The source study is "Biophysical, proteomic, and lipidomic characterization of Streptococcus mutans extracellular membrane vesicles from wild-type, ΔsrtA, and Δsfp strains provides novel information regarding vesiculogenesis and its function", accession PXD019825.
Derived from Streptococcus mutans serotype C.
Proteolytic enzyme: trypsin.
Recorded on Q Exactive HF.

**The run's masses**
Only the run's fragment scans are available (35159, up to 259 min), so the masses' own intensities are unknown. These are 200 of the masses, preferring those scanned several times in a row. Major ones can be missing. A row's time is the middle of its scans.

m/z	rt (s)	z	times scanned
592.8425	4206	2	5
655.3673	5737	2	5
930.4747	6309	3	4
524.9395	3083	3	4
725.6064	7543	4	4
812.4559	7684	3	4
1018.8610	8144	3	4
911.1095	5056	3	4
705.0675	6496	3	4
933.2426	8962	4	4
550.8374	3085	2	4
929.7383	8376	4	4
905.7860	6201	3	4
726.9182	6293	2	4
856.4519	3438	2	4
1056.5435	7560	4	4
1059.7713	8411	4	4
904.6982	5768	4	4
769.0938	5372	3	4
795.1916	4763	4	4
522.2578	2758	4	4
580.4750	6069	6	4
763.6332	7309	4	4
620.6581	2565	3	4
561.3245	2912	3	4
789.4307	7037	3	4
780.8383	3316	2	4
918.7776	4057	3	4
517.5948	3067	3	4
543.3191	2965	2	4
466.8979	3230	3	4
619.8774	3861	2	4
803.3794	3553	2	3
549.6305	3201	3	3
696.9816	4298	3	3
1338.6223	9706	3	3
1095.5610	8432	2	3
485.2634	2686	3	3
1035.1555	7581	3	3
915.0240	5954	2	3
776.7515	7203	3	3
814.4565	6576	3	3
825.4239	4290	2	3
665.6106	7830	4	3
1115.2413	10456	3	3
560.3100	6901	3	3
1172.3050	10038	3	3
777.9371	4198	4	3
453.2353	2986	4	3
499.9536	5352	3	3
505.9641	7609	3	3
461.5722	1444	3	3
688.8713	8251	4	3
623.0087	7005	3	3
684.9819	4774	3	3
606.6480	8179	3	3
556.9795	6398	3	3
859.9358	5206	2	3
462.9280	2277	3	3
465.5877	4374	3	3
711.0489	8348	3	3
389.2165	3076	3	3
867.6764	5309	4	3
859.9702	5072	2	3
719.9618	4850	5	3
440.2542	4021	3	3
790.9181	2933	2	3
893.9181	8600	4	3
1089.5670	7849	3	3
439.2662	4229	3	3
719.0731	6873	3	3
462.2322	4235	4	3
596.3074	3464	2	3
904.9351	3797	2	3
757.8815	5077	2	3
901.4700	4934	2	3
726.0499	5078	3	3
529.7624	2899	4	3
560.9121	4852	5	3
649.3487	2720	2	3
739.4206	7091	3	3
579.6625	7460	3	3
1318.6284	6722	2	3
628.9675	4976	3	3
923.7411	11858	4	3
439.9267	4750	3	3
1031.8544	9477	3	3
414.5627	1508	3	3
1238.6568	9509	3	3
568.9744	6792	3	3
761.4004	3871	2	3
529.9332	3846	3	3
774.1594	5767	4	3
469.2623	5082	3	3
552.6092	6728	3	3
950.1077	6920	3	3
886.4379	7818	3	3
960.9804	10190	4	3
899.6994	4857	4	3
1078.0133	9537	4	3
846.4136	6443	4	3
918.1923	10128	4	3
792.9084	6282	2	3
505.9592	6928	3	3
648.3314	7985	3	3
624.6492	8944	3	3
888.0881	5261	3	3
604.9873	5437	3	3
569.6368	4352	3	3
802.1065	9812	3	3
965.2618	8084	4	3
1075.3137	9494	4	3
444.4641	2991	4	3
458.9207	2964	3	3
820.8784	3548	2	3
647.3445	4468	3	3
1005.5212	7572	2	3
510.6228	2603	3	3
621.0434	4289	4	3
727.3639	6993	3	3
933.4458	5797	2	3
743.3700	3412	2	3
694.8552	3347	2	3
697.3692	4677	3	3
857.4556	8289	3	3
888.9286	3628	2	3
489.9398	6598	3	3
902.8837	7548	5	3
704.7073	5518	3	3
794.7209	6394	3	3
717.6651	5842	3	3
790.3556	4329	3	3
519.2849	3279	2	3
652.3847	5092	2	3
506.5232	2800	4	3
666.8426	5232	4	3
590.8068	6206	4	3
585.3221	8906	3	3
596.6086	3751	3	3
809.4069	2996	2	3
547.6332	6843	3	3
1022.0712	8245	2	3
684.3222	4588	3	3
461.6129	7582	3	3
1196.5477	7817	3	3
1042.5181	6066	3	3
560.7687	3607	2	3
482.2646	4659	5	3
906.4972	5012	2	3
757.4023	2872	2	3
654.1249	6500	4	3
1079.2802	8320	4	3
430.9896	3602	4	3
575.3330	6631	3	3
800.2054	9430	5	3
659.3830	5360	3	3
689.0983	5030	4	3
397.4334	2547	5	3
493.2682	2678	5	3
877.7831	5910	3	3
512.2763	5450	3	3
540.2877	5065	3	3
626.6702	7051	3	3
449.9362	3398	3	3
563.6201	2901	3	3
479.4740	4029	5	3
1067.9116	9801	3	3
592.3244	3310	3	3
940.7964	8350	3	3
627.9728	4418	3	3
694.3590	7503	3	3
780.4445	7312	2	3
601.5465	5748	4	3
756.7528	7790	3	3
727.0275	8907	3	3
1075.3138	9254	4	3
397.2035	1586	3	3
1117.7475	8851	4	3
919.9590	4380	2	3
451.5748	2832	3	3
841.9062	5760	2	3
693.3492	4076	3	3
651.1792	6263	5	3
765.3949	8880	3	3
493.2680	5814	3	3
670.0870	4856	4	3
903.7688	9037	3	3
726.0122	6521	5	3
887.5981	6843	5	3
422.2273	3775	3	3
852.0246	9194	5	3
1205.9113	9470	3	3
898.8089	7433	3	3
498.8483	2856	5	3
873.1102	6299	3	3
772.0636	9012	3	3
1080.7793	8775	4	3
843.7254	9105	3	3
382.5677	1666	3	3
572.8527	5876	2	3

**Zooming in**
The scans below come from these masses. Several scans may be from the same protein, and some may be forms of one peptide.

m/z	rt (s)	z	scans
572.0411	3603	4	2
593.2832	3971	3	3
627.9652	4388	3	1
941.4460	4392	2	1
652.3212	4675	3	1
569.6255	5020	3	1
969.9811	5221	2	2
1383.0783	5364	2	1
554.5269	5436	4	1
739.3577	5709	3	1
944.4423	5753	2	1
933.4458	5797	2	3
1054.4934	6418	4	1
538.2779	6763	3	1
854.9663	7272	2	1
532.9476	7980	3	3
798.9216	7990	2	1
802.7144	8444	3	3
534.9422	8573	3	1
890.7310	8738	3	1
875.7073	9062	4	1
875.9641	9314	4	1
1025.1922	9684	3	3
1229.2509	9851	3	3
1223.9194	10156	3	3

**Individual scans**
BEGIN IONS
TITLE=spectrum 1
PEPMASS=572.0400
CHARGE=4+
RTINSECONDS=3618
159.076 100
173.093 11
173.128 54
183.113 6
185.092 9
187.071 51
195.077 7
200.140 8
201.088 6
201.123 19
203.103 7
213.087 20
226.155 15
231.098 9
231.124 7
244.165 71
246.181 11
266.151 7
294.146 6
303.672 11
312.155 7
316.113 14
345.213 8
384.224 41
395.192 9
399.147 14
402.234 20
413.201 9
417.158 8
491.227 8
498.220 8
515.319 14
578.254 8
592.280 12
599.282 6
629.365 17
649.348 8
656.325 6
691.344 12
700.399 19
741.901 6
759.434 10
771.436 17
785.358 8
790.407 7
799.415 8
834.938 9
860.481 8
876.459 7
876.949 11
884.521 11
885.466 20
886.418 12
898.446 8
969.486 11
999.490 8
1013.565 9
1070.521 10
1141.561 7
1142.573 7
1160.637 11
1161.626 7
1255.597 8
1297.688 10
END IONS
Proposed peptide: DAETVTADGKHFELAANIGTPK
ID confidence: 99%
Protein: Phosphoenolpyruvate-protein phosphotransferase (ptsI, P45595)
Peak assignments: 244.165 [y2 +PK]; 345.213 [y3 +T]; 402.234 [y4 +G]; 515.319 [y5 +I]; 629.365 [y6 +N]; 700.399 [y7 +A]; 771.436 [y8 +A]; 884.521 [y9 +L]; 1013.565 [y10 +E]; 1160.637 [y11 +F]; 1297.688 [y12 +H]; 649.348 [y12 2+]; 741.901 [y14 2+ +GK]; 799.415 [y15 2+ +D]; 834.938 [y16 2+ +A]; 885.466 [y17 2+ +T]; 187.071 [b2 +DA]; 316.113 [b3 +E]; 417.158 [b4 +T]; 226.155 [y2-H2O]; 384.224 [y4-H2O]; 790.407 [y15-H2O 2+]; 876.459 [y17-H2O 2+]; 876.949 [y17-NH3 2+]; 399.147 [b4-H2O]; 498.220 [b5-H2O]; 159.076 [a2]; 173.093 [int TA]; 173.128 [int TV-CO]; 183.113 [int TV-H2O]; 201.088 [int AE]; 201.123 [int TV]; 203.103 [int ET-CO]; 213.087 [int ET-H2O]; 231.098 [int ET]

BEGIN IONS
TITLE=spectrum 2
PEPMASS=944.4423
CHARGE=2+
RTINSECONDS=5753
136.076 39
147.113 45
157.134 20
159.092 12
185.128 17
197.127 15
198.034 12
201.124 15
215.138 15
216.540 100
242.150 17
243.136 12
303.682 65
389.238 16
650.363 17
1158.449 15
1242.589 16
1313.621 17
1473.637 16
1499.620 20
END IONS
Proposed peptide: ALTEC(+57.02)ATMEEVLELEK with a sodium ion in place of a proton (+21.982 Da) (unlocalised)
ID confidence: 40%
Runners-up: another sequence or form, probability 60%
Protein: Phosphoenolpyruvate-protein phosphotransferase (ptsI, P45595), if the peptide is right
Peak assignments: 147.113 [y1 +K]; 389.238 [y3 +LE]; 1242.589 [y10]; 1313.621 [y11 +A]; 1473.637 [y12 +C(+57.02)]; 185.128 [b2 +AL]; 1158.449 [b10]; 1499.620 [b13 +VLE]; 157.134 [a2]

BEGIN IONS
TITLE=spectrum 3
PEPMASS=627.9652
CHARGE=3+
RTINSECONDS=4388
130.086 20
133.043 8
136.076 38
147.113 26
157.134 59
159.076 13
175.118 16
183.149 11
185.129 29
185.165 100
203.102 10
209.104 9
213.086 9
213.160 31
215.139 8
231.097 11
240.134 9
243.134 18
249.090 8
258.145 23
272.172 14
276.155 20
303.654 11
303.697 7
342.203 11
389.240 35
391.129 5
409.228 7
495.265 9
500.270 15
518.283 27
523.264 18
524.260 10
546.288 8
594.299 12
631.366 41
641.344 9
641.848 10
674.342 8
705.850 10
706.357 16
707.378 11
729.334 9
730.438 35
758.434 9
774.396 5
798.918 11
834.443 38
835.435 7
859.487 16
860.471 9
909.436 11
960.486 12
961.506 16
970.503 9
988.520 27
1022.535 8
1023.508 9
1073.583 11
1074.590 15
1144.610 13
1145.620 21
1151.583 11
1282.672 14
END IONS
Proposed peptide: ALTEC(+57.02)ATM(+15.99)EEVLELEK
ID confidence: 99%
Protein: Phosphoenolpyruvate-protein phosphotransferase (ptsI, P45595)
Peak assignments: 147.113 [y1 +K]; 276.155 [y2 +E]; 389.240 [y3 +L]; 518.283 [y4 +E]; 631.366 [y5 +L]; 730.438 [y6 +V]; 988.520 [y8 +EE]; 185.129 [b2 +AL]; 130.086 [y1-NH3]; 258.145 [y2-H2O]; 500.270 [y4-H2O]; 970.503 [y8-H2O]; 157.134 [a2]; 342.203 [int EVL]; 391.129 [int TEC(+57.02)]; 133.043 [imm(C(cam))]

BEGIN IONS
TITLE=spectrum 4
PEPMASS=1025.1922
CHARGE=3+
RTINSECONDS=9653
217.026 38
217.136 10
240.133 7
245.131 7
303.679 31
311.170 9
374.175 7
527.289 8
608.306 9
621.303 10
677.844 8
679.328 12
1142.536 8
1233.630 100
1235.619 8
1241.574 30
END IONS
Proposed peptide: AEGVAVSDDIQVGIMIEIPAAAMLADQFAK
ID confidence: 60%
Runners-up: another sequence or form, probability 40%
Protein: Phosphoenolpyruvate-protein phosphotransferase (ptsI, P45595), if the peptide is right
Peak assignments: 608.306 [y5]; 679.328 [y6 +A]; 1233.630 [y12]; 527.289 [b6]; 217.136 [int IM-CO]; 240.133 [int PAA]; 245.131 [int IM]; 311.170 [int PAAA]; 374.175 [int MIE]

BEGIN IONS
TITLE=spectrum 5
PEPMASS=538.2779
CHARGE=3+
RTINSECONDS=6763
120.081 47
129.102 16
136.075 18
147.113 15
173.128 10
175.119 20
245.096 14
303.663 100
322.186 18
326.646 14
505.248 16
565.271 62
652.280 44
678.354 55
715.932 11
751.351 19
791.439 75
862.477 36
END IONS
Proposed peptide: IM(+15.99)FPM(+15.99)VALLNEFR
ID confidence: 99%
Protein: Phosphoenolpyruvate-protein phosphotransferase (ptsI, P45595)
Peak assignments: 175.119 [y1 +R]; 322.186 [y2 +F]; 565.271 [y4 +NE]; 678.354 [y5 +L]; 791.439 [y6 +L]; 862.477 [y7 +A]; 505.248 [b4]; 652.280 [b5 +M(+15.99)]; 751.351 [b6 +V]; 245.096 [int PM(+15.99)]; 120.081 [imm(F)]

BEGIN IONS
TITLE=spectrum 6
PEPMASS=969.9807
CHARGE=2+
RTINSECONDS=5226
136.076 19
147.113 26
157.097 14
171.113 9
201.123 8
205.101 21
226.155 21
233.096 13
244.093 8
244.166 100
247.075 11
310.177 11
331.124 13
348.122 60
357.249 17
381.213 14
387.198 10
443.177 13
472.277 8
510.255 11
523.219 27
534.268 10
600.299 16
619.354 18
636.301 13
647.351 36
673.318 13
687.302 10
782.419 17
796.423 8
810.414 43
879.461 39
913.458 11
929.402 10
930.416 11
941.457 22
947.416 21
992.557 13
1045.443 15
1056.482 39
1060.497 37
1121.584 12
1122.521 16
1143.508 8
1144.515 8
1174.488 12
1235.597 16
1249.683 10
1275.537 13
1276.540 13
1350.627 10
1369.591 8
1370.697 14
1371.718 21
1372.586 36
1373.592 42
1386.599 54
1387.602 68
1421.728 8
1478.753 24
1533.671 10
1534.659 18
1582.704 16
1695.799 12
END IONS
Proposed peptide: TMDIGGDKELPYFDLPK
ID confidence: 99%
Protein: Phosphoenolpyruvate-protein phosphotransferase (ptsI, P45595)
Peak assignments: 147.113 [y1 +K]; 244.166 [y2 +P]; 357.249 [y3 +L]; 472.277 [y4 +D]; 879.461 [y7 +PYF]; 1121.584 [y9 +EL]; 1249.683 [y10 +K]; 1421.728 [y12 +GD]; 1478.753 [y13 +G]; 796.423 [y14 2+ +I]; 233.096 [b2 +TM]; 348.122 [b3 +D]; 947.416 [b9]; 1060.497 [b10 +L]; 1582.704 [b14]; 1695.799 [b15 +L]; 226.155 [y2-H2O]; 929.402 [b9-H2O]; 205.101 [a2]; 523.219 [int PYFD]; 636.301 [int PYFDL]; 136.076 [imm(Y)]

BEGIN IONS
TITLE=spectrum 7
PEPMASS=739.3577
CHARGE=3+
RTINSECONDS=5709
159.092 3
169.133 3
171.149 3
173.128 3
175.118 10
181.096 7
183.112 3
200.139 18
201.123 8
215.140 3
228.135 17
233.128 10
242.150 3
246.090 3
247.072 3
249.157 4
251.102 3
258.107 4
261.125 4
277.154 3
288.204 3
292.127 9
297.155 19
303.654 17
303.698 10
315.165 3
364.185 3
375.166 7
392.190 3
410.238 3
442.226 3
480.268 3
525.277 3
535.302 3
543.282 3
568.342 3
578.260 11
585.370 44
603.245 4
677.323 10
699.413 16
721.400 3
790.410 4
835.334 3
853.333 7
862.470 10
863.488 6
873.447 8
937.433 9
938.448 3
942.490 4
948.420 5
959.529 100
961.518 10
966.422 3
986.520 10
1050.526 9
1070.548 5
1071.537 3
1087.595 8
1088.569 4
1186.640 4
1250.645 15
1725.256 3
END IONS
Proposed peptide: MN(+0.98)EQVSYLYQPYNPSILR
ID confidence: 55%
Runners-up: MNEQ(+0.98)VSYLYQPYNPSILR, probability 40%
Localization is not certain.
Protein: Phosphoenolpyruvate-protein phosphotransferase (ptsI, P45595)
Peak assignments (first sequence): 175.118 [y1 +R]; 288.204 [y2 +L]; 585.370 [y5 +PSI]; 699.413 [y6 +N]; 862.470 [y7 +Y]; 959.529 [y8 +P]; 480.268 [y8 2+]; 1087.595 [y9 +Q]; 1250.645 [y10 +Y]; 247.072 [b2 +MN(+0.98)]; 603.245 [b5 +EQV]; 853.333 [b7 +SY]; 966.422 [b8 +L]; 568.342 [y5-NH3]; 942.490 [y8-NH3]; 1070.548 [y9-NH3]; 535.302 [y9-H2O 2+]; 835.334 [b7-H2O]; 948.420 [b8-H2O]; 173.128 [int SI-CO]; 183.112 [int SI-H2O]; 200.139 [int QV-CO]; 201.123 [int SI]; 228.135 [int QV]; 233.128 [int PY-CO]; 249.157 [int YL-CO]; 251.102 [int SY]; 258.107 [int EQ]; 261.125 [int PY]; 277.154 [int YL]; 292.127 [int YQ]; 297.155 [int QVS-H2O]; 315.165 [int QVS]; 364.185 [int SYL]; 375.166 [int PYN]

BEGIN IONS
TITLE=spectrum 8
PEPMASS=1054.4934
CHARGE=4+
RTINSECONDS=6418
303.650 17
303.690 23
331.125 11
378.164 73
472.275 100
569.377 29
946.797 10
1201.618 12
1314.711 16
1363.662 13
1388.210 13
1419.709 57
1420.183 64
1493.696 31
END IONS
Proposed peptide: TEFLYMDSQDFPTEDEQYEAYKAVLEGM(+15.99)NGKPVVVR
ID confidence: 60%
Runners-up: another sequence or form, probability 40%
Protein: Phosphoenolpyruvate-protein phosphotransferase (ptsI, P45595), if the peptide is right
Peak assignments: 569.377 [y5]; 1201.618 [y11]; 1314.711 [y12 +L]; 1419.709 [y25 2+]; 946.797 [y25 3+]; 378.164 [b3 +TEF]; 331.125 [int DSQ]

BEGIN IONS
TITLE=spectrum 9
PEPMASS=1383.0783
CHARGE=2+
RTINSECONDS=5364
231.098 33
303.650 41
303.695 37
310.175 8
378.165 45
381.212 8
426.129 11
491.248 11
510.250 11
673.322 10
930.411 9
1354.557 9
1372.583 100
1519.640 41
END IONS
Proposed peptide: TEFLYM(+15.99)DSQDFPTEDEQYEAYK
ID confidence: 90%
Protein: Phosphoenolpyruvate-protein phosphotransferase (ptsI, P45595)
Peak assignments: 310.175 [y2 +YK]; 381.212 [y3 +A]; 510.250 [y4 +E]; 673.322 [y5 +Y]; 930.411 [y7 +EQ]; 1372.583 [y11]; 1519.640 [y12 +F]; 231.098 [b2 +TE]; 378.165 [b3 +F]; 491.248 [b4 +L]; 1354.557 [y11-H2O]; 426.129 [int YM(+15.99)D]

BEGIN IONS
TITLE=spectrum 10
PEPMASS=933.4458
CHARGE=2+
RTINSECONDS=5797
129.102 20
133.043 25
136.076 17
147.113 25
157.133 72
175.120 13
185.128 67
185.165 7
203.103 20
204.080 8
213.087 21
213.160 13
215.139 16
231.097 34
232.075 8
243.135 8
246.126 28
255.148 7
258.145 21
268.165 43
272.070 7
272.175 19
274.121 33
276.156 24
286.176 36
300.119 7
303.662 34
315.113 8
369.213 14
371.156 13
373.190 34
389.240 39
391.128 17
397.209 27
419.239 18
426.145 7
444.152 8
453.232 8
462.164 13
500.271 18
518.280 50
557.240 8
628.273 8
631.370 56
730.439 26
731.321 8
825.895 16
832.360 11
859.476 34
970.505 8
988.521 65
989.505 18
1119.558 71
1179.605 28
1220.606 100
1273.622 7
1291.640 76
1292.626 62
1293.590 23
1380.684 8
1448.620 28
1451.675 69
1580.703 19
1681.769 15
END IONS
Relative to scan 3, this peptide measures about 16.00 Da lighter. Shared peaks include that scan's b2, y1, y2, y3, y4, y5, y6 and y8.
Proposed peptide: ALTEC(+57.02)ATMEEVLELEK
ID confidence: 99%
Protein: Phosphoenolpyruvate-protein phosphotransferase (ptsI, P45595)
Peak assignments: 147.113 [y1 +K]; 276.156 [y2 +E]; 389.240 [y3 +L]; 518.280 [y4 +E]; 631.370 [y5 +L]; 730.439 [y6 +V]; 859.476 [y7 +E]; 988.521 [y8 +E]; 1119.558 [y9 +M]; 1220.606 [y10 +T]; 1291.640 [y11 +A]; 1451.675 [y12 +C(+57.02)]; 1580.703 [y13 +E]; 1681.769 [y14 +T]; 185.128 [b2 +AL]; 286.176 [b3 +T]; 129.102 [y1-H2O]; 258.145 [y2-H2O]; 500.271 [y4-H2O]; 970.505 [y8-H2O]; 1273.622 [y11-H2O]; 268.165 [b3-H2O]; 397.209 [b4-H2O]; 557.240 [b5-H2O]; 628.273 [b6-H2O]; 157.133 [a2]; 185.165 [int VL-CO]; 203.103 [int TE-CO]; 204.080 [int C(+57.02)A-CO]; 213.087 [int TE-H2O]; 213.160 [int VL]; 215.139 [int LT]; 231.097 [int TE]; 232.075 [int C(+57.02)A]; 243.135 [int LE]; 391.128 [int TEC(+57.02)]; 462.164 [int TEC(+57.02)A]; 133.043 [imm(C(cam))]

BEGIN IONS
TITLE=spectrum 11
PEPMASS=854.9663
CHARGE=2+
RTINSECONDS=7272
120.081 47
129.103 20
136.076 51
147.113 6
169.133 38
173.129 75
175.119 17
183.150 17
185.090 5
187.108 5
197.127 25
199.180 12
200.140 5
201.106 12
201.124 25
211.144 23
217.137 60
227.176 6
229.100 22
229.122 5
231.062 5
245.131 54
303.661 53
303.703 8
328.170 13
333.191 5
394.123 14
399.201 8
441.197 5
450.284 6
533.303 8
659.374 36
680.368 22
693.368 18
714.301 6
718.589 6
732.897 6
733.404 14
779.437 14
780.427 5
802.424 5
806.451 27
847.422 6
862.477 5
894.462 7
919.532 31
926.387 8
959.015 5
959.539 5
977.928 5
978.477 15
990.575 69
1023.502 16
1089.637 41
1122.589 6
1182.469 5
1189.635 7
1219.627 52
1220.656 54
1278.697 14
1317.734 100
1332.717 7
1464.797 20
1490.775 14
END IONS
Proposed peptide: IMFPMVALLNEFRK
ID confidence: 99%
Protein: Phosphoenolpyruvate-protein phosphotransferase (ptsI, P45595)
Peak assignments: 147.113 [y1 +K]; 450.284 [y3 +FR]; 693.368 [y5 +NE]; 806.451 [y6 +L]; 919.532 [y7 +L]; 990.575 [y8 +A]; 1089.637 [y9 +V]; 1317.734 [y11 +PM]; 659.374 [y11 2+]; 1464.797 [y12 +F]; 732.897 [y12 2+]; 245.131 [b2 +IM]; 129.103 [y1-H2O]; 217.137 [a2]; 328.170 [int PMV]; 120.081 [imm(F)]

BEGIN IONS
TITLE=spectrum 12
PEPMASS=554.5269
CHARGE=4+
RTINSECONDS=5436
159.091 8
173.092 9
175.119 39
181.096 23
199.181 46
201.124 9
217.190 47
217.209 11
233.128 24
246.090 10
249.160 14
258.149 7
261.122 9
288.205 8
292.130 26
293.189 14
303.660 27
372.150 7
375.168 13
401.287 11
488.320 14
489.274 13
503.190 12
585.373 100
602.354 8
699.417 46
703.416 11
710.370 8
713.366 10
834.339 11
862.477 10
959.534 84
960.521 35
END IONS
Proposed peptide: MNEQVSYLYQPYNPSILR
ID confidence: 99%
Protein: Phosphoenolpyruvate-protein phosphotransferase (ptsI, P45595)
Peak assignments: 175.119 [y1 +R]; 288.205 [y2 +L]; 401.287 [y3 +I]; 488.320 [y4 +S]; 585.373 [y5 +P]; 293.189 [y5 2+]; 699.417 [y6 +N]; 862.477 [y7 +Y]; 959.534 [y8 +P]; 246.090 [b2 +MN]; 503.190 [b4 +EQ]; 834.339 [b7-H2O]; 201.124 [int SI]; 233.128 [int PY-CO]; 261.122 [int PY]; 292.130 [int YQ]; 372.150 [int NEQ]; 375.168 [int PYN]

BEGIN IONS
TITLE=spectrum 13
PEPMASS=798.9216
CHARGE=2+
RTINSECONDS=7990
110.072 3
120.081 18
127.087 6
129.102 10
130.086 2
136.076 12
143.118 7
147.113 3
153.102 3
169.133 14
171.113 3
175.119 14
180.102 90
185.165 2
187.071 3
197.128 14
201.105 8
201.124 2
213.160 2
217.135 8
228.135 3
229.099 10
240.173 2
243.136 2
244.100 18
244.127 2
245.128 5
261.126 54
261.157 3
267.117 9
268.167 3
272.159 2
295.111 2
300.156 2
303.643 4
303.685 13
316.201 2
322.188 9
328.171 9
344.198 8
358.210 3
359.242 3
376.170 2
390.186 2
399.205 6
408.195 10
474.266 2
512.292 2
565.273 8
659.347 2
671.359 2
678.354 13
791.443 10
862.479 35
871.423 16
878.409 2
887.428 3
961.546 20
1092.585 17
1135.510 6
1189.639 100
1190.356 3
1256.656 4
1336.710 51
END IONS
Against scan 5, the neutral mass is about 15.98 Da lighter. Shared peaks include that scan's y1, y2, y4, y5, y6 and y7.
Proposed peptide: IM(+15.99)FPMVALLNEFR
ID confidence: 90%
Protein: Phosphoenolpyruvate-protein phosphotransferase (ptsI, P45595)
Peak assignments: 175.119 [y1 +R]; 322.188 [y2 +F]; 565.273 [y4 +NE]; 678.354 [y5 +L]; 791.443 [y6 +L]; 862.479 [y7 +A]; 961.546 [y8 +V]; 1092.585 [y9 +M]; 1189.639 [y10 +P]; 1336.710 [y11 +F]; 261.126 [b2 +IM(+15.99)]; 408.195 [b3 +F]; 197.128 [b2-CH4SO]; 344.198 [b3-CH4SO]; 390.186 [b3-H2O]; 671.359 [b6-CH4SO]; 143.118 [int VA-CO]; 171.113 [int VA]; 201.105 [int PM-CO]; 217.135 [int FP-CO]; 228.135 [int LN]; 229.099 [int PM]; 245.128 [int FP]; 267.117 [int M(+15.99)F-CO]; 295.111 [int M(+15.99)F]; 328.171 [int PMV]; 376.170 [int FPM]; 399.205 [int PMVA]; 512.292 [int PMVAL]; 120.081 [imm(F)]

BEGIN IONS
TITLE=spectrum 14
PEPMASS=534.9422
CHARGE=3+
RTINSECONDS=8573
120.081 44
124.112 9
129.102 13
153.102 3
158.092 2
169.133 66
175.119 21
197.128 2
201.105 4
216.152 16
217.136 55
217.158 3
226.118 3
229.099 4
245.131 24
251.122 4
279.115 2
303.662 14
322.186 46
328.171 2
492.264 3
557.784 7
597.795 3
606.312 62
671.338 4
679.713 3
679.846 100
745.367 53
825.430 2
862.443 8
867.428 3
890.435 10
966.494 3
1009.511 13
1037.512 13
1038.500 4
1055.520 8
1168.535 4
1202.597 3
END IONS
Relative to scan 11, this peptide measures about 106.11 Da lighter. Recurring here: scan 11's b2. Shifted by that mass, divided by the ion's charge: scan 11's y11 2+ to 606.312 (y10 2+ here), y12 2+ to 679.846 (y11 2+ here).
Proposed peptide: IMFPMVALLNEFR with a sodium ion in place of a proton (+21.982 Da); the site is not settled
ID confidence: 90%
Protein: Phosphoenolpyruvate-protein phosphotransferase (ptsI, P45595)
Peak assignments: 175.119 [y1 +R]; 322.186 [y2 +F]; 492.264 [y8 2+]; 557.784 [y9 2+ +M]; 606.312 [y10 2+ +P]; 679.846 [y11 2+ +F]; 745.367 [y12 2+ +M]; 245.131 [b2 +IM]; 158.092 [y1-NH3]; 867.428 [y7-NH3]; 966.494 [y8-NH3]; 597.795 [y10-NH3 2+]; 671.338 [y11-NH3 2+]; 217.136 [a2]; 201.105 [int PM-CO]; 229.099 [int PM]; 251.122 [int MF-CO]; 279.115 [int MF]; 328.171 [int PMV]; 120.081 [imm(F)]

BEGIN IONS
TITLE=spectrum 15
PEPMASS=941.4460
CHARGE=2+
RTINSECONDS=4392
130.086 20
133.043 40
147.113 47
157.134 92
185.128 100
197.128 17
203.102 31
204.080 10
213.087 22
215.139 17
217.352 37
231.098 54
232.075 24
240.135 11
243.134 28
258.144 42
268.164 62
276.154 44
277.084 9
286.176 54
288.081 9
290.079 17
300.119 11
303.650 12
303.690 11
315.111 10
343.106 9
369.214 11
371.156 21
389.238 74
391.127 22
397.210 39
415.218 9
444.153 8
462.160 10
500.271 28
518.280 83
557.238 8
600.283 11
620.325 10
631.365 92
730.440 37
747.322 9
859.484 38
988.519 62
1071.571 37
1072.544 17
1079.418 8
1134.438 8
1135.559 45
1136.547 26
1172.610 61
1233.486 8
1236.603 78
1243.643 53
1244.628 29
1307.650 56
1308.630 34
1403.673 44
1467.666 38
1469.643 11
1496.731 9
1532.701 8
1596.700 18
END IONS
The same neutral mass as scan 3, in a different charge state and at about the same time. Recurring here: scan 3's b2, y1, y2, y3, y4, y5, y6 and y8.
Proposed peptide: ALTEC(+57.02)ATM(+15.99)EEVLELEK
ID confidence: 99%
Protein: Phosphoenolpyruvate-protein phosphotransferase (ptsI, P45595)
Peak assignments: 147.113 [y1 +K]; 276.154 [y2 +E]; 389.238 [y3 +L]; 518.280 [y4 +E]; 631.365 [y5 +L]; 730.440 [y6 +V]; 859.484 [y7 +E]; 988.519 [y8 +E]; 1135.559 [y9 +M(+15.99)]; 1236.603 [y10 +T]; 1307.650 [y11 +A]; 1467.666 [y12 +C(+57.02)]; 1596.700 [y13 +E]; 185.128 [b2 +AL]; 286.176 [b3 +T]; 415.218 [b4 +E]; 130.086 [y1-NH3]; 258.144 [y2-H2O]; 500.271 [y4-H2O]; 1172.610 [y10-CH4SO]; 1243.643 [y11-CH4SO]; 1403.673 [y12-CH4SO]; 268.164 [b3-H2O]; 397.210 [b4-H2O]; 557.238 [b5-H2O]; 1134.438 [b10-H2O]; 157.134 [a2]; 197.128 [int LT-H2O]; 203.102 [int TE-CO]; 204.080 [int C(+57.02)A-CO]; 213.087 [int TE-H2O]; 215.139 [int LT]; 231.098 [int TE]; 232.075 [int C(+57.02)A]; 243.134 [int LE]; 277.084 [int M(+15.99)E]; 290.079 [int EC(+57.02)]; 391.127 [int TEC(+57.02)]; 133.043 [imm(C(cam))]

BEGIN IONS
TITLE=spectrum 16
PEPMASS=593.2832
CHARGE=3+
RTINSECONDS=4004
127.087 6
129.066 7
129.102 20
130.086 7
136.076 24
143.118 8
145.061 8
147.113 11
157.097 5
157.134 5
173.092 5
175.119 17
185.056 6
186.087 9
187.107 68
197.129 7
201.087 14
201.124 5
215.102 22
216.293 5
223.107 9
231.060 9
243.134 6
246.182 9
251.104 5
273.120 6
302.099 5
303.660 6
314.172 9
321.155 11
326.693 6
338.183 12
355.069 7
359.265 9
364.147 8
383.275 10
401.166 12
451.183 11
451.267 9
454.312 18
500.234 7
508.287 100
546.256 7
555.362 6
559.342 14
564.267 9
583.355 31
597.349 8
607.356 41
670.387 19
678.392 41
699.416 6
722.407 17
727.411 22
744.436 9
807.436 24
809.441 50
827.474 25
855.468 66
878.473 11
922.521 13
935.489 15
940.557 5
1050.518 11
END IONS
Proposed peptide: DVEGVNNN(+0.98)GAEAVGLYR
ID confidence: 90%
Protein: Phosphoenolpyruvate-protein phosphotransferase (ptsI, P45595)
Peak assignments: 175.119 [y1 +R]; 338.183 [y2 +Y]; 451.267 [y3 +L]; 508.287 [y4 +G]; 607.356 [y5 +V]; 678.392 [y6 +A]; 807.436 [y7 +E]; 878.473 [y8 +A]; 935.489 [y9 +G]; 1050.518 [y10 +N(+0.98)]; 215.102 [b2 +DV]; 401.166 [b4 +EG]; 500.234 [b5 +V]; 321.155 [y2-NH3]; 187.107 [a2]; 129.066 [int GA]; 129.102 [int GV-CO]; 157.097 [int GV]; 173.092 [int AE-CO]; 201.087 [int AE]; 136.076 [imm(Y)]

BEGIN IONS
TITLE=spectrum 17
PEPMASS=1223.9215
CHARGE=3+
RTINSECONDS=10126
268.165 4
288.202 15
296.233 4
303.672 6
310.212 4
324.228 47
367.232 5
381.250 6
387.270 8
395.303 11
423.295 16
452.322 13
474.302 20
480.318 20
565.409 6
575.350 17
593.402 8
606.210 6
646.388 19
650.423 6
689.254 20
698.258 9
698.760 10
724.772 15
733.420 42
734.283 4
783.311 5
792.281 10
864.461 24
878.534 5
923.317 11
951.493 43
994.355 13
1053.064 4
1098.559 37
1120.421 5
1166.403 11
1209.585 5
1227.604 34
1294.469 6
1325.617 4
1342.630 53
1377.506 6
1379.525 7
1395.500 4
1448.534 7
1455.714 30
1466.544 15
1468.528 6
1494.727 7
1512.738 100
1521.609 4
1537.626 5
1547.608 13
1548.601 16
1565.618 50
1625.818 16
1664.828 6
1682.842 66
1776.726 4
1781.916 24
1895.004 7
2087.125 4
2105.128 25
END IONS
Proposed peptide: WAGMC(+57.02)GEMAGDQTAVPLLVGIGLDEFSMSATSVLR
ID confidence: 99%
Protein: Phosphoenolpyruvate-protein phosphotransferase (ptsI, P45595)
Peak assignments: 288.202 [y2 +LR]; 387.270 [y3 +V]; 474.302 [y4 +S]; 575.350 [y5 +T]; 646.388 [y6 +A]; 733.420 [y7 +S]; 864.461 [y8 +M]; 951.493 [y9 +S]; 1098.559 [y10 +F]; 1227.604 [y11 +E]; 1342.630 [y12 +D]; 1455.714 [y13 +L]; 1512.738 [y14 +G]; 1625.818 [y15 +I]; 1682.842 [y16 +G]; 1781.916 [y17 +V]; 1895.004 [y18 +L]; 2105.128 [y20 +PL]; 1053.064 [y20 2+]; 606.210 [b5]; 792.281 [b7 +GE]; 923.317 [b8 +M]; 994.355 [b9 +A]; 1166.403 [b11 +GD]; 1294.469 [b12 +Q]; 1395.500 [b13 +T]; 1466.544 [b14 +A]; 1565.618 [b15 +V]; 1209.585 [y11-H2O]; 1494.727 [y14-H2O]; 1664.828 [y16-H2O]; 2087.125 [y20-H2O]; 1377.506 [b13-H2O]; 1448.534 [b14-H2O]; 1547.608 [b15-H2O]; 1548.601 [b15-NH3]; 1537.626 [a15]; 268.165 [int AVP]; 310.212 [int VPL]; 324.228 [int PLL]; 381.250 [int AVPL]; 423.295 [int VPLL]; 480.318 [int PLLVG]; 593.402 [int PLLVGI]

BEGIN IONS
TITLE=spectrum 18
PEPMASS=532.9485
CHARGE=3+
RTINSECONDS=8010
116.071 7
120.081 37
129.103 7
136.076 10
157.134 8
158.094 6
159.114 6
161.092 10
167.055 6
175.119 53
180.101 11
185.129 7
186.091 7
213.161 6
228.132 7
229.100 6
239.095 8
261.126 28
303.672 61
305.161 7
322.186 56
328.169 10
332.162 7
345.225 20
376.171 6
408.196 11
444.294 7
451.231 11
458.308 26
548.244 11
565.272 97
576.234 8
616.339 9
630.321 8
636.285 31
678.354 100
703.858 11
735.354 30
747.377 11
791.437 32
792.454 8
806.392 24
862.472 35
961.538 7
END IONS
The same neutral mass as scan 13, at another charge and at about the same time. Shared peaks include scan 13's b3, y1, y2, y4, y5, y6, y7 and y8.
Proposed peptide: IM(+15.99)FPMVALLNEFR
ID confidence: 99%
Protein: Phosphoenolpyruvate-protein phosphotransferase (ptsI, P45595)
Peak assignments: 175.119 [y1 +R]; 322.186 [y2 +F]; 451.231 [y3 +E]; 565.272 [y4 +N]; 678.354 [y5 +L]; 791.437 [y6 +L]; 862.472 [y7 +A]; 961.538 [y8 +V]; 261.126 [b2 +IM(+15.99)]; 408.196 [b3 +F]; 636.285 [b5 +PM]; 735.354 [b6 +V]; 806.392 [b7 +A]; 158.094 [y1-NH3]; 305.161 [y2-NH3]; 548.244 [y4-NH3]; 157.134 [int AL-CO]; 185.129 [int AL]; 228.132 [int LN]; 229.100 [int PM]; 328.169 [int PMV]; 120.081 [imm(F)]

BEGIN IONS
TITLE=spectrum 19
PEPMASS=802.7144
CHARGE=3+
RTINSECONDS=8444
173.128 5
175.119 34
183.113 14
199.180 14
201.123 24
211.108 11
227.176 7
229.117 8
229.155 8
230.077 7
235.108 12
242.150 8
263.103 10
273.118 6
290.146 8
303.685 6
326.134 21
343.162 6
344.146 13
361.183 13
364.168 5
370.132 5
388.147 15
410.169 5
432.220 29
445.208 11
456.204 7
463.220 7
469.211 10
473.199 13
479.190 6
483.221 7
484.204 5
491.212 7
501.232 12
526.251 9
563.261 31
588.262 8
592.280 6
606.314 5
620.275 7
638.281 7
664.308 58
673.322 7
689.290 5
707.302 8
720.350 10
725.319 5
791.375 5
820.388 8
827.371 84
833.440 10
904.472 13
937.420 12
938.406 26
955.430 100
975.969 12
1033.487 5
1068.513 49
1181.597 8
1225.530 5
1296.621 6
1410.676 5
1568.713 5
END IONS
Proposed peptide: EVDFFSIGTNDLIQYTMAADR
ID confidence: 99%
Protein: Phosphoenolpyruvate-protein phosphotransferase (ptsI, P45595)
Peak assignments: 175.119 [y1 +R]; 290.146 [y2 +D]; 361.183 [y3 +A]; 432.220 [y4 +A]; 563.261 [y5 +M]; 664.308 [y6 +T]; 827.371 [y7 +Y]; 955.430 [y8 +Q]; 1068.513 [y9 +I]; 1181.597 [y10 +L]; 1296.621 [y11 +D]; 1410.676 [y12 +N]; 229.117 [b2 +EV]; 344.146 [b3 +D]; 491.212 [b4 +F]; 638.281 [b5 +F]; 725.319 [b6 +S]; 1225.530 [b11]; 273.118 [y2-NH3]; 937.420 [y8-H2O]; 938.406 [y8-NH3]; 469.211 [y8-H2O 2+]; 526.251 [y9-NH3 2+]; 211.108 [b2-H2O]; 326.134 [b3-H2O]; 473.199 [b4-H2O]; 620.275 [b5-H2O]; 707.302 [b6-H2O]; 820.388 [b7-H2O]; 201.123 [a2]; 463.220 [a4]; 199.180 [int LI-CO]; 227.176 [int LI]; 230.077 [int ND]; 235.108 [int FS]; 242.150 [int IQ]; 263.103 [int DF]; 343.162 [int NDL]; 388.147 [int GTND]; 410.169 [int DFF]

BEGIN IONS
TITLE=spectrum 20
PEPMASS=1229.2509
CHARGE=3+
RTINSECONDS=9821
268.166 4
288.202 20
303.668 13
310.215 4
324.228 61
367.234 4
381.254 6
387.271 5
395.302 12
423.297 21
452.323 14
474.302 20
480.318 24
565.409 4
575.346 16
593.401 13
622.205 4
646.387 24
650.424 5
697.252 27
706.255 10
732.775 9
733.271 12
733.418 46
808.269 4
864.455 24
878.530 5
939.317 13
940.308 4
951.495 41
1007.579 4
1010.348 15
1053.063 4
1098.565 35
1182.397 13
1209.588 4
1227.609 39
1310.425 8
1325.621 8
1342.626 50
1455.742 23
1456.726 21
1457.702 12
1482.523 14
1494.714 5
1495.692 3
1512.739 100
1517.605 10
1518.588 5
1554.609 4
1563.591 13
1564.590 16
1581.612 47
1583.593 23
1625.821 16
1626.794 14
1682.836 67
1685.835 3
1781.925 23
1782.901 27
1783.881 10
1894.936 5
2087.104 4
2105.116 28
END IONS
Compared with scan 17, this peptide measures about 15.99 Da heavier. Recurring here: scan 17's y12, y13, y14, y15, y16, y17, y20 and y20 2+. Moved by the same mass: that scan's b5 to 622.205, b7 to 808.269, b8 to 939.317, b9 to 1010.348, b11 to 1182.397.
Proposed peptide: WAGM(+15.99)C(+57.02)GEMAGDQTAVPLLVGIGLDEFSMSATSVLR
ID confidence: 98%
Protein: Phosphoenolpyruvate-protein phosphotransferase (ptsI, P45595)
Peak assignments: 288.202 [y2 +LR]; 387.271 [y3 +V]; 474.302 [y4 +S]; 575.346 [y5 +T]; 646.387 [y6 +A]; 733.418 [y7 +S]; 864.455 [y8 +M]; 951.495 [y9 +S]; 1098.565 [y10 +F]; 1227.609 [y11 +E]; 1342.626 [y12 +D]; 1455.742 [y13 +L]; 1512.739 [y14 +G]; 1625.821 [y15 +I]; 1682.836 [y16 +G]; 1781.925 [y17 +V]; 2105.116 [y20 +PLL]; 1053.063 [y20 2+]; 622.205 [b5]; 808.269 [b7 +GE]; 939.317 [b8 +M]; 1010.348 [b9 +A]; 1182.397 [b11 +GD]; 1482.523 [b14 +QTA]; 1581.612 [b15 +V]; 1209.588 [y11-H2O]; 1325.621 [y12-NH3]; 1494.714 [y14-H2O]; 1495.692 [y14-NH3]; 2087.104 [y20-H2O]; 1517.605 [b15-CH4SO]; 1563.591 [b15-H2O]; 1564.590 [b15-NH3]; 268.166 [int AVP]; 324.228 [int PLL]; 423.297 [int VPLL]; 480.318 [int PLLVG]; 593.401 [int PLLVGI]

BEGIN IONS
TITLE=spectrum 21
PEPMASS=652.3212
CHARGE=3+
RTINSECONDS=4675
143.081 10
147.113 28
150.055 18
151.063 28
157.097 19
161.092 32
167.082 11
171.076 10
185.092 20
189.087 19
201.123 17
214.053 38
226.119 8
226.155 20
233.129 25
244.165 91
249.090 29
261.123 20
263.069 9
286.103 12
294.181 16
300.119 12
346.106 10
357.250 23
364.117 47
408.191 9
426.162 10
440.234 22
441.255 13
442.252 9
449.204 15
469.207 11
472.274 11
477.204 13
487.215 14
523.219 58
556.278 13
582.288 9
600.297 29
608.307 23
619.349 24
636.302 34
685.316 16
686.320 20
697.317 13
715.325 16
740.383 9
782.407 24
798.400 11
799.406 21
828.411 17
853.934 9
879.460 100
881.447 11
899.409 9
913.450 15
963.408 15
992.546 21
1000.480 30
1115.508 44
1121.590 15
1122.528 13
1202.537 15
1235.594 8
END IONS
Against scan 6, the neutral mass is about 15.99 Da heavier. The peaks in common include scan 6's y1, y2, y3, y4, y7 and y9. Shifted by that mass: that scan's b2 to 249.090, b3 to 364.117, b9 to 963.408.
Proposed peptide: TM(+15.99)DIGGDKELPYFDLPK
ID confidence: 99%
Protein: Phosphoenolpyruvate-protein phosphotransferase (ptsI, P45595)
Peak assignments: 147.113 [y1 +K]; 244.165 [y2 +P]; 357.250 [y3 +L]; 472.274 [y4 +D]; 619.349 [y5 +F]; 782.407 [y6 +Y]; 879.460 [y7 +P]; 440.234 [y7 2+]; 992.546 [y8 +L]; 1121.590 [y9 +E]; 853.934 [y15 2+]; 249.090 [b2 +TM(+15.99)]; 364.117 [b3 +D]; 477.204 [b4 +I]; 963.408 [b9]; 226.155 [y2-H2O]; 185.092 [b2-CH4SO]; 300.119 [b3-CH4SO]; 346.106 [b3-H2O]; 899.409 [b9-CH4SO]; 449.204 [a4]; 408.191 [int PYF]; 426.162 [int YFD]; 523.219 [int PYFD]; 636.302 [int PYFDL]

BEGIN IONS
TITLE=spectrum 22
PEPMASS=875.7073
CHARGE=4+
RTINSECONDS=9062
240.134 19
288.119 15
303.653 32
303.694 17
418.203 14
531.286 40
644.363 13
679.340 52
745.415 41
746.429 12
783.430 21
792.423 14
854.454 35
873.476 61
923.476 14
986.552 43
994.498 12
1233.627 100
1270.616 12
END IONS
Proposed peptide: ANLKAEGVAVSDDIQVGIMIEIPAAAMLADQFAK
ID confidence: 60%
Runners-up: another sequence or form, probability 40%
Protein: Phosphoenolpyruvate-protein phosphotransferase (ptsI, P45595), if the peptide is right
Peak assignments: 679.340 [y6]; 792.423 [y7 +L]; 923.476 [y8 +M]; 994.498 [y9 +A]; 1233.627 [y12 +PAA]; 783.430 [b8]; 1270.616 [b13]; 240.134 [int PAA]
Probable co-eluting peptide: TDAFMVDINDDSSDIIQTILNER, 3+, precursor 875.75. Ions: 288.119 [b3]; 418.203 [y3]; 531.286 [y4]; 745.415 [y6]; 873.476 [y7]

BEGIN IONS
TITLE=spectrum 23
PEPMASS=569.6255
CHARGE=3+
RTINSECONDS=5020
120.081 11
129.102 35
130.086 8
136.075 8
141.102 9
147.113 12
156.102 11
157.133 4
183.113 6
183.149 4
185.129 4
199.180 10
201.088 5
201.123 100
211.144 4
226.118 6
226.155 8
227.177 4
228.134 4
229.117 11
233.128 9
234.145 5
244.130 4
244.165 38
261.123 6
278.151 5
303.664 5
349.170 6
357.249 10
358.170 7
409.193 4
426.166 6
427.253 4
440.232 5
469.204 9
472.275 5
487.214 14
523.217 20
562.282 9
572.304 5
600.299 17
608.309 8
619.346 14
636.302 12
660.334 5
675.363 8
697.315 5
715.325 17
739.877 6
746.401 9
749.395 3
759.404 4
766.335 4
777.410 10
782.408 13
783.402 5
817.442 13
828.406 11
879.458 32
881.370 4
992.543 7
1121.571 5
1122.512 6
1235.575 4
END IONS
Against scan 6, this peptide measures about 232.09 Da lighter. Recurring here: scan 6's y1, y2, y3, y4 and y7. Moved by the same mass: scan 6's b9 to 715.325 (b7 here), b10 to 828.406 (b8 here).
Proposed peptide: DIGGDKELPYFDLPK
ID confidence: 99%
Protein: Phosphoenolpyruvate-protein phosphotransferase (ptsI, P45595)
Peak assignments: 147.113 [y1 +K]; 244.165 [y2 +P]; 357.249 [y3 +L]; 472.275 [y4 +D]; 619.346 [y5 +F]; 782.408 [y6 +Y]; 879.458 [y7 +P]; 440.232 [y7 2+]; 992.543 [y8 +L]; 739.877 [y13 2+]; 229.117 [b2 +DI]; 715.325 [b7]; 828.406 [b8 +L]; 129.102 [y1-H2O]; 130.086 [y1-NH3]; 226.155 [y2-H2O]; 697.315 [b7-H2O]; 201.123 [a2]; 183.149 [int LP-CO]; 211.144 [int LP]; 228.134 [int IGG]; 233.128 [int PY-CO]; 244.130 [int DK]; 261.123 [int PY]; 358.170 [int GGDK]; 426.166 [int YFD]; 523.217 [int PYFD]; 636.302 [int PYFDL]; 120.081 [imm(F)]; 136.075 [imm(Y)]

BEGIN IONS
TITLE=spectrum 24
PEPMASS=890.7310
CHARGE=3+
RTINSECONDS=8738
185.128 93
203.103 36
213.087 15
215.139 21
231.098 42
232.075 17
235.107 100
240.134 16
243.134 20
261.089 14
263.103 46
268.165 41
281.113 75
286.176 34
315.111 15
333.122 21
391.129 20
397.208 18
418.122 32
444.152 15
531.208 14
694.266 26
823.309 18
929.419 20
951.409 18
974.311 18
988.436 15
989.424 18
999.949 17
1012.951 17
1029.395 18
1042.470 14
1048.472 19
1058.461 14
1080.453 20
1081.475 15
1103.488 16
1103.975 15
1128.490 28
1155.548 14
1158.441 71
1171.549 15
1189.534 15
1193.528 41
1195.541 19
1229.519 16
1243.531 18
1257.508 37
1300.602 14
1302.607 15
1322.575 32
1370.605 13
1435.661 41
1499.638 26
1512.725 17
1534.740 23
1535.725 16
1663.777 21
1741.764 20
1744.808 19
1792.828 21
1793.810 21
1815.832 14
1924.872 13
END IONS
Against scan 10, this peptide measures about 804.29 Da heavier. Shared peaks include that scan's b2 and b3. Shifted by that mass: that scan's y7 to 1663.777 (y13 here), y8 to 1792.828 (y14 here).
Proposed peptide: ALTEC(+57.02)ATMEEVLELEKEYIDFD + a sodium ion in place of a proton (+21.982 Da) (site open)
ID confidence: 90%
Protein: Phosphoenolpyruvate-protein phosphotransferase (ptsI, P45595)
Peak assignments: 281.113 [y2 +FD]; 929.419 [y7]; 1058.461 [y8 +E]; 1171.549 [y9 +L]; 1300.602 [y10 +E]; 1663.777 [y13 +E(+21.98)VL]; 1792.828 [y14 +E]; 1012.951 [y16 2+ +TM]; 1048.472 [y17 2+ +A]; 1128.490 [y18 2+ +C(+57.02)]; 1243.531 [y20 2+ +TE]; 185.128 [b2 +AL]; 286.176 [b3 +T]; 1158.441 [b10]; 1257.508 [b11 +V]; 1370.605 [b12 +L]; 1499.638 [b13 +E]; 1741.764 [b15 +LE]; 999.949 [b17 2+ +KE]; 1081.475 [b18 2+ +Y]; 1195.541 [b20 2+ +ID]; 263.103 [y2-H2O]; 268.165 [b3-H2O]; 397.208 [b4-H2O]; 1229.519 [a11]; 203.103 [int TE-CO]; 213.087 [int TE-H2O]; 215.139 [int LT]; 231.098 [int TE]; 232.075 [int C(+57.02)A]; 243.134 [int LE]; 261.089 [int ME]; 315.111 [int C(+57.02)AT-H2O]; 333.122 [int C(+57.02)AT]; 391.129 [int TEC(+57.02)]

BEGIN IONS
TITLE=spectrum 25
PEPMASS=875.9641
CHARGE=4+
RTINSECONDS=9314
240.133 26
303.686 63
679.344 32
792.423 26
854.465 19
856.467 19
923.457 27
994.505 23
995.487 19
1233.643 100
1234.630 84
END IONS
Proposed peptide: ANLKAEGVAVSDDIQVGIMIEIPAAAMLADQFAK as its M+1 isotope
ID confidence: 60%
Runners-up: another sequence or form, probability 40%
Protein: Phosphoenolpyruvate-protein phosphotransferase (ptsI, P45595), if the peptide is right
Peak assignments: 679.344 [y6]; 792.423 [y7 +L]; 923.457 [y8 +M]; 994.505 [y9 +A]; 1233.643 [y12 +PAA]; 854.465 [b9]; 240.133 [int PAA]

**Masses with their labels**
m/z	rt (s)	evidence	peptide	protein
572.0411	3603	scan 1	DAETVTADGKHFELAANIGTPK	ptsI
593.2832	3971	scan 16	DVEGVNNN(+0.98)GAEAVGLYR	ptsI
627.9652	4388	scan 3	ALTEC(+57.02)ATM(+15.99)EEVLELEK	ptsI
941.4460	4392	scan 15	ALTEC(+57.02)ATM(+15.99)EEVLELEK	ptsI
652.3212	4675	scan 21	TM(+15.99)DIGGDKELPYFDLPK	ptsI
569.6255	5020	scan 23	DIGGDKELPYFDLPK	ptsI
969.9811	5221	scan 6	TMDIGGDKELPYFDLPK	ptsI
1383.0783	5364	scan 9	TEFLYM(+15.99)DSQDFPTEDEQYEAYK	ptsI
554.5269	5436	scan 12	MNEQVSYLYQPYNPSILR	ptsI
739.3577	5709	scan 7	MN(+0.98)EQVSYLYQPYNPSILR (site uncertain)	ptsI
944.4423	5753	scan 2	ALTEC(+57.02)ATMEEVLELEK and a sodium ion in place of a proton (+21.982 Da), position not fixed by the fragments (only a guess)	ptsI, if the peptide is right
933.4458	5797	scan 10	ALTEC(+57.02)ATMEEVLELEK	ptsI
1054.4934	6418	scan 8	TEFLYMDSQDFPTEDEQYEAYKAVLEGM(+15.99)NGKPVVVR (uncertain)	ptsI, if the peptide is right
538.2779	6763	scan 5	IM(+15.99)FPM(+15.99)VALLNEFR	ptsI
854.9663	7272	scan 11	IMFPMVALLNEFRK	ptsI
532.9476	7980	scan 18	IM(+15.99)FPMVALLNEFR	ptsI
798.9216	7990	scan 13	IM(+15.99)FPMVALLNEFR	ptsI
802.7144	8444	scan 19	EVDFFSIGTNDLIQYTMAADR	ptsI
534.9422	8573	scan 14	IMFPMVALLNEFR + a sodium ion in place of a proton (+21.982 Da) (site open)	ptsI
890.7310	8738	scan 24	ALTEC(+57.02)ATMEEVLELEKEYIDFD + a sodium ion in place of a proton (+21.982 Da) (site open)	ptsI
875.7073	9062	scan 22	ANLKAEGVAVSDDIQVGIMIEIPAAAMLADQFAK (uncertain)	ptsI, if the peptide is right
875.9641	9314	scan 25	ANLKAEGVAVSDDIQVGIMIEIPAAAMLADQFAK as its M+1 isotope (uncertain)	ptsI, if the peptide is right
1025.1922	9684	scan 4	AEGVAVSDDIQVGIMIEIPAAAMLADQFAK (uncertain)	ptsI, if the peptide is right
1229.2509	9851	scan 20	WAGM(+15.99)C(+57.02)GEMAGDQTAVPLLVGIGLDEFSMSATSVLR	ptsI
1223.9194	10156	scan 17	WAGMC(+57.02)GEMAGDQTAVPLLVGIGLDEFSMSATSVLR	ptsI

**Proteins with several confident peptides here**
- Scans 1, 3, 5, 6, 7, 9, 10, 11, 12, 13, 14, 15, 16, 17, 18, 19, 20, 21, 23 and 24: 12 peptides of Phosphoenolpyruvate-protein phosphotransferase (ptsI, P45595). These scans cover residues 260-320, 335-351, 392-405, 449-487, 502-536 and 556-577 of its 577 residues. Scans 2, 4, 8, 22 and 25 may belong here too.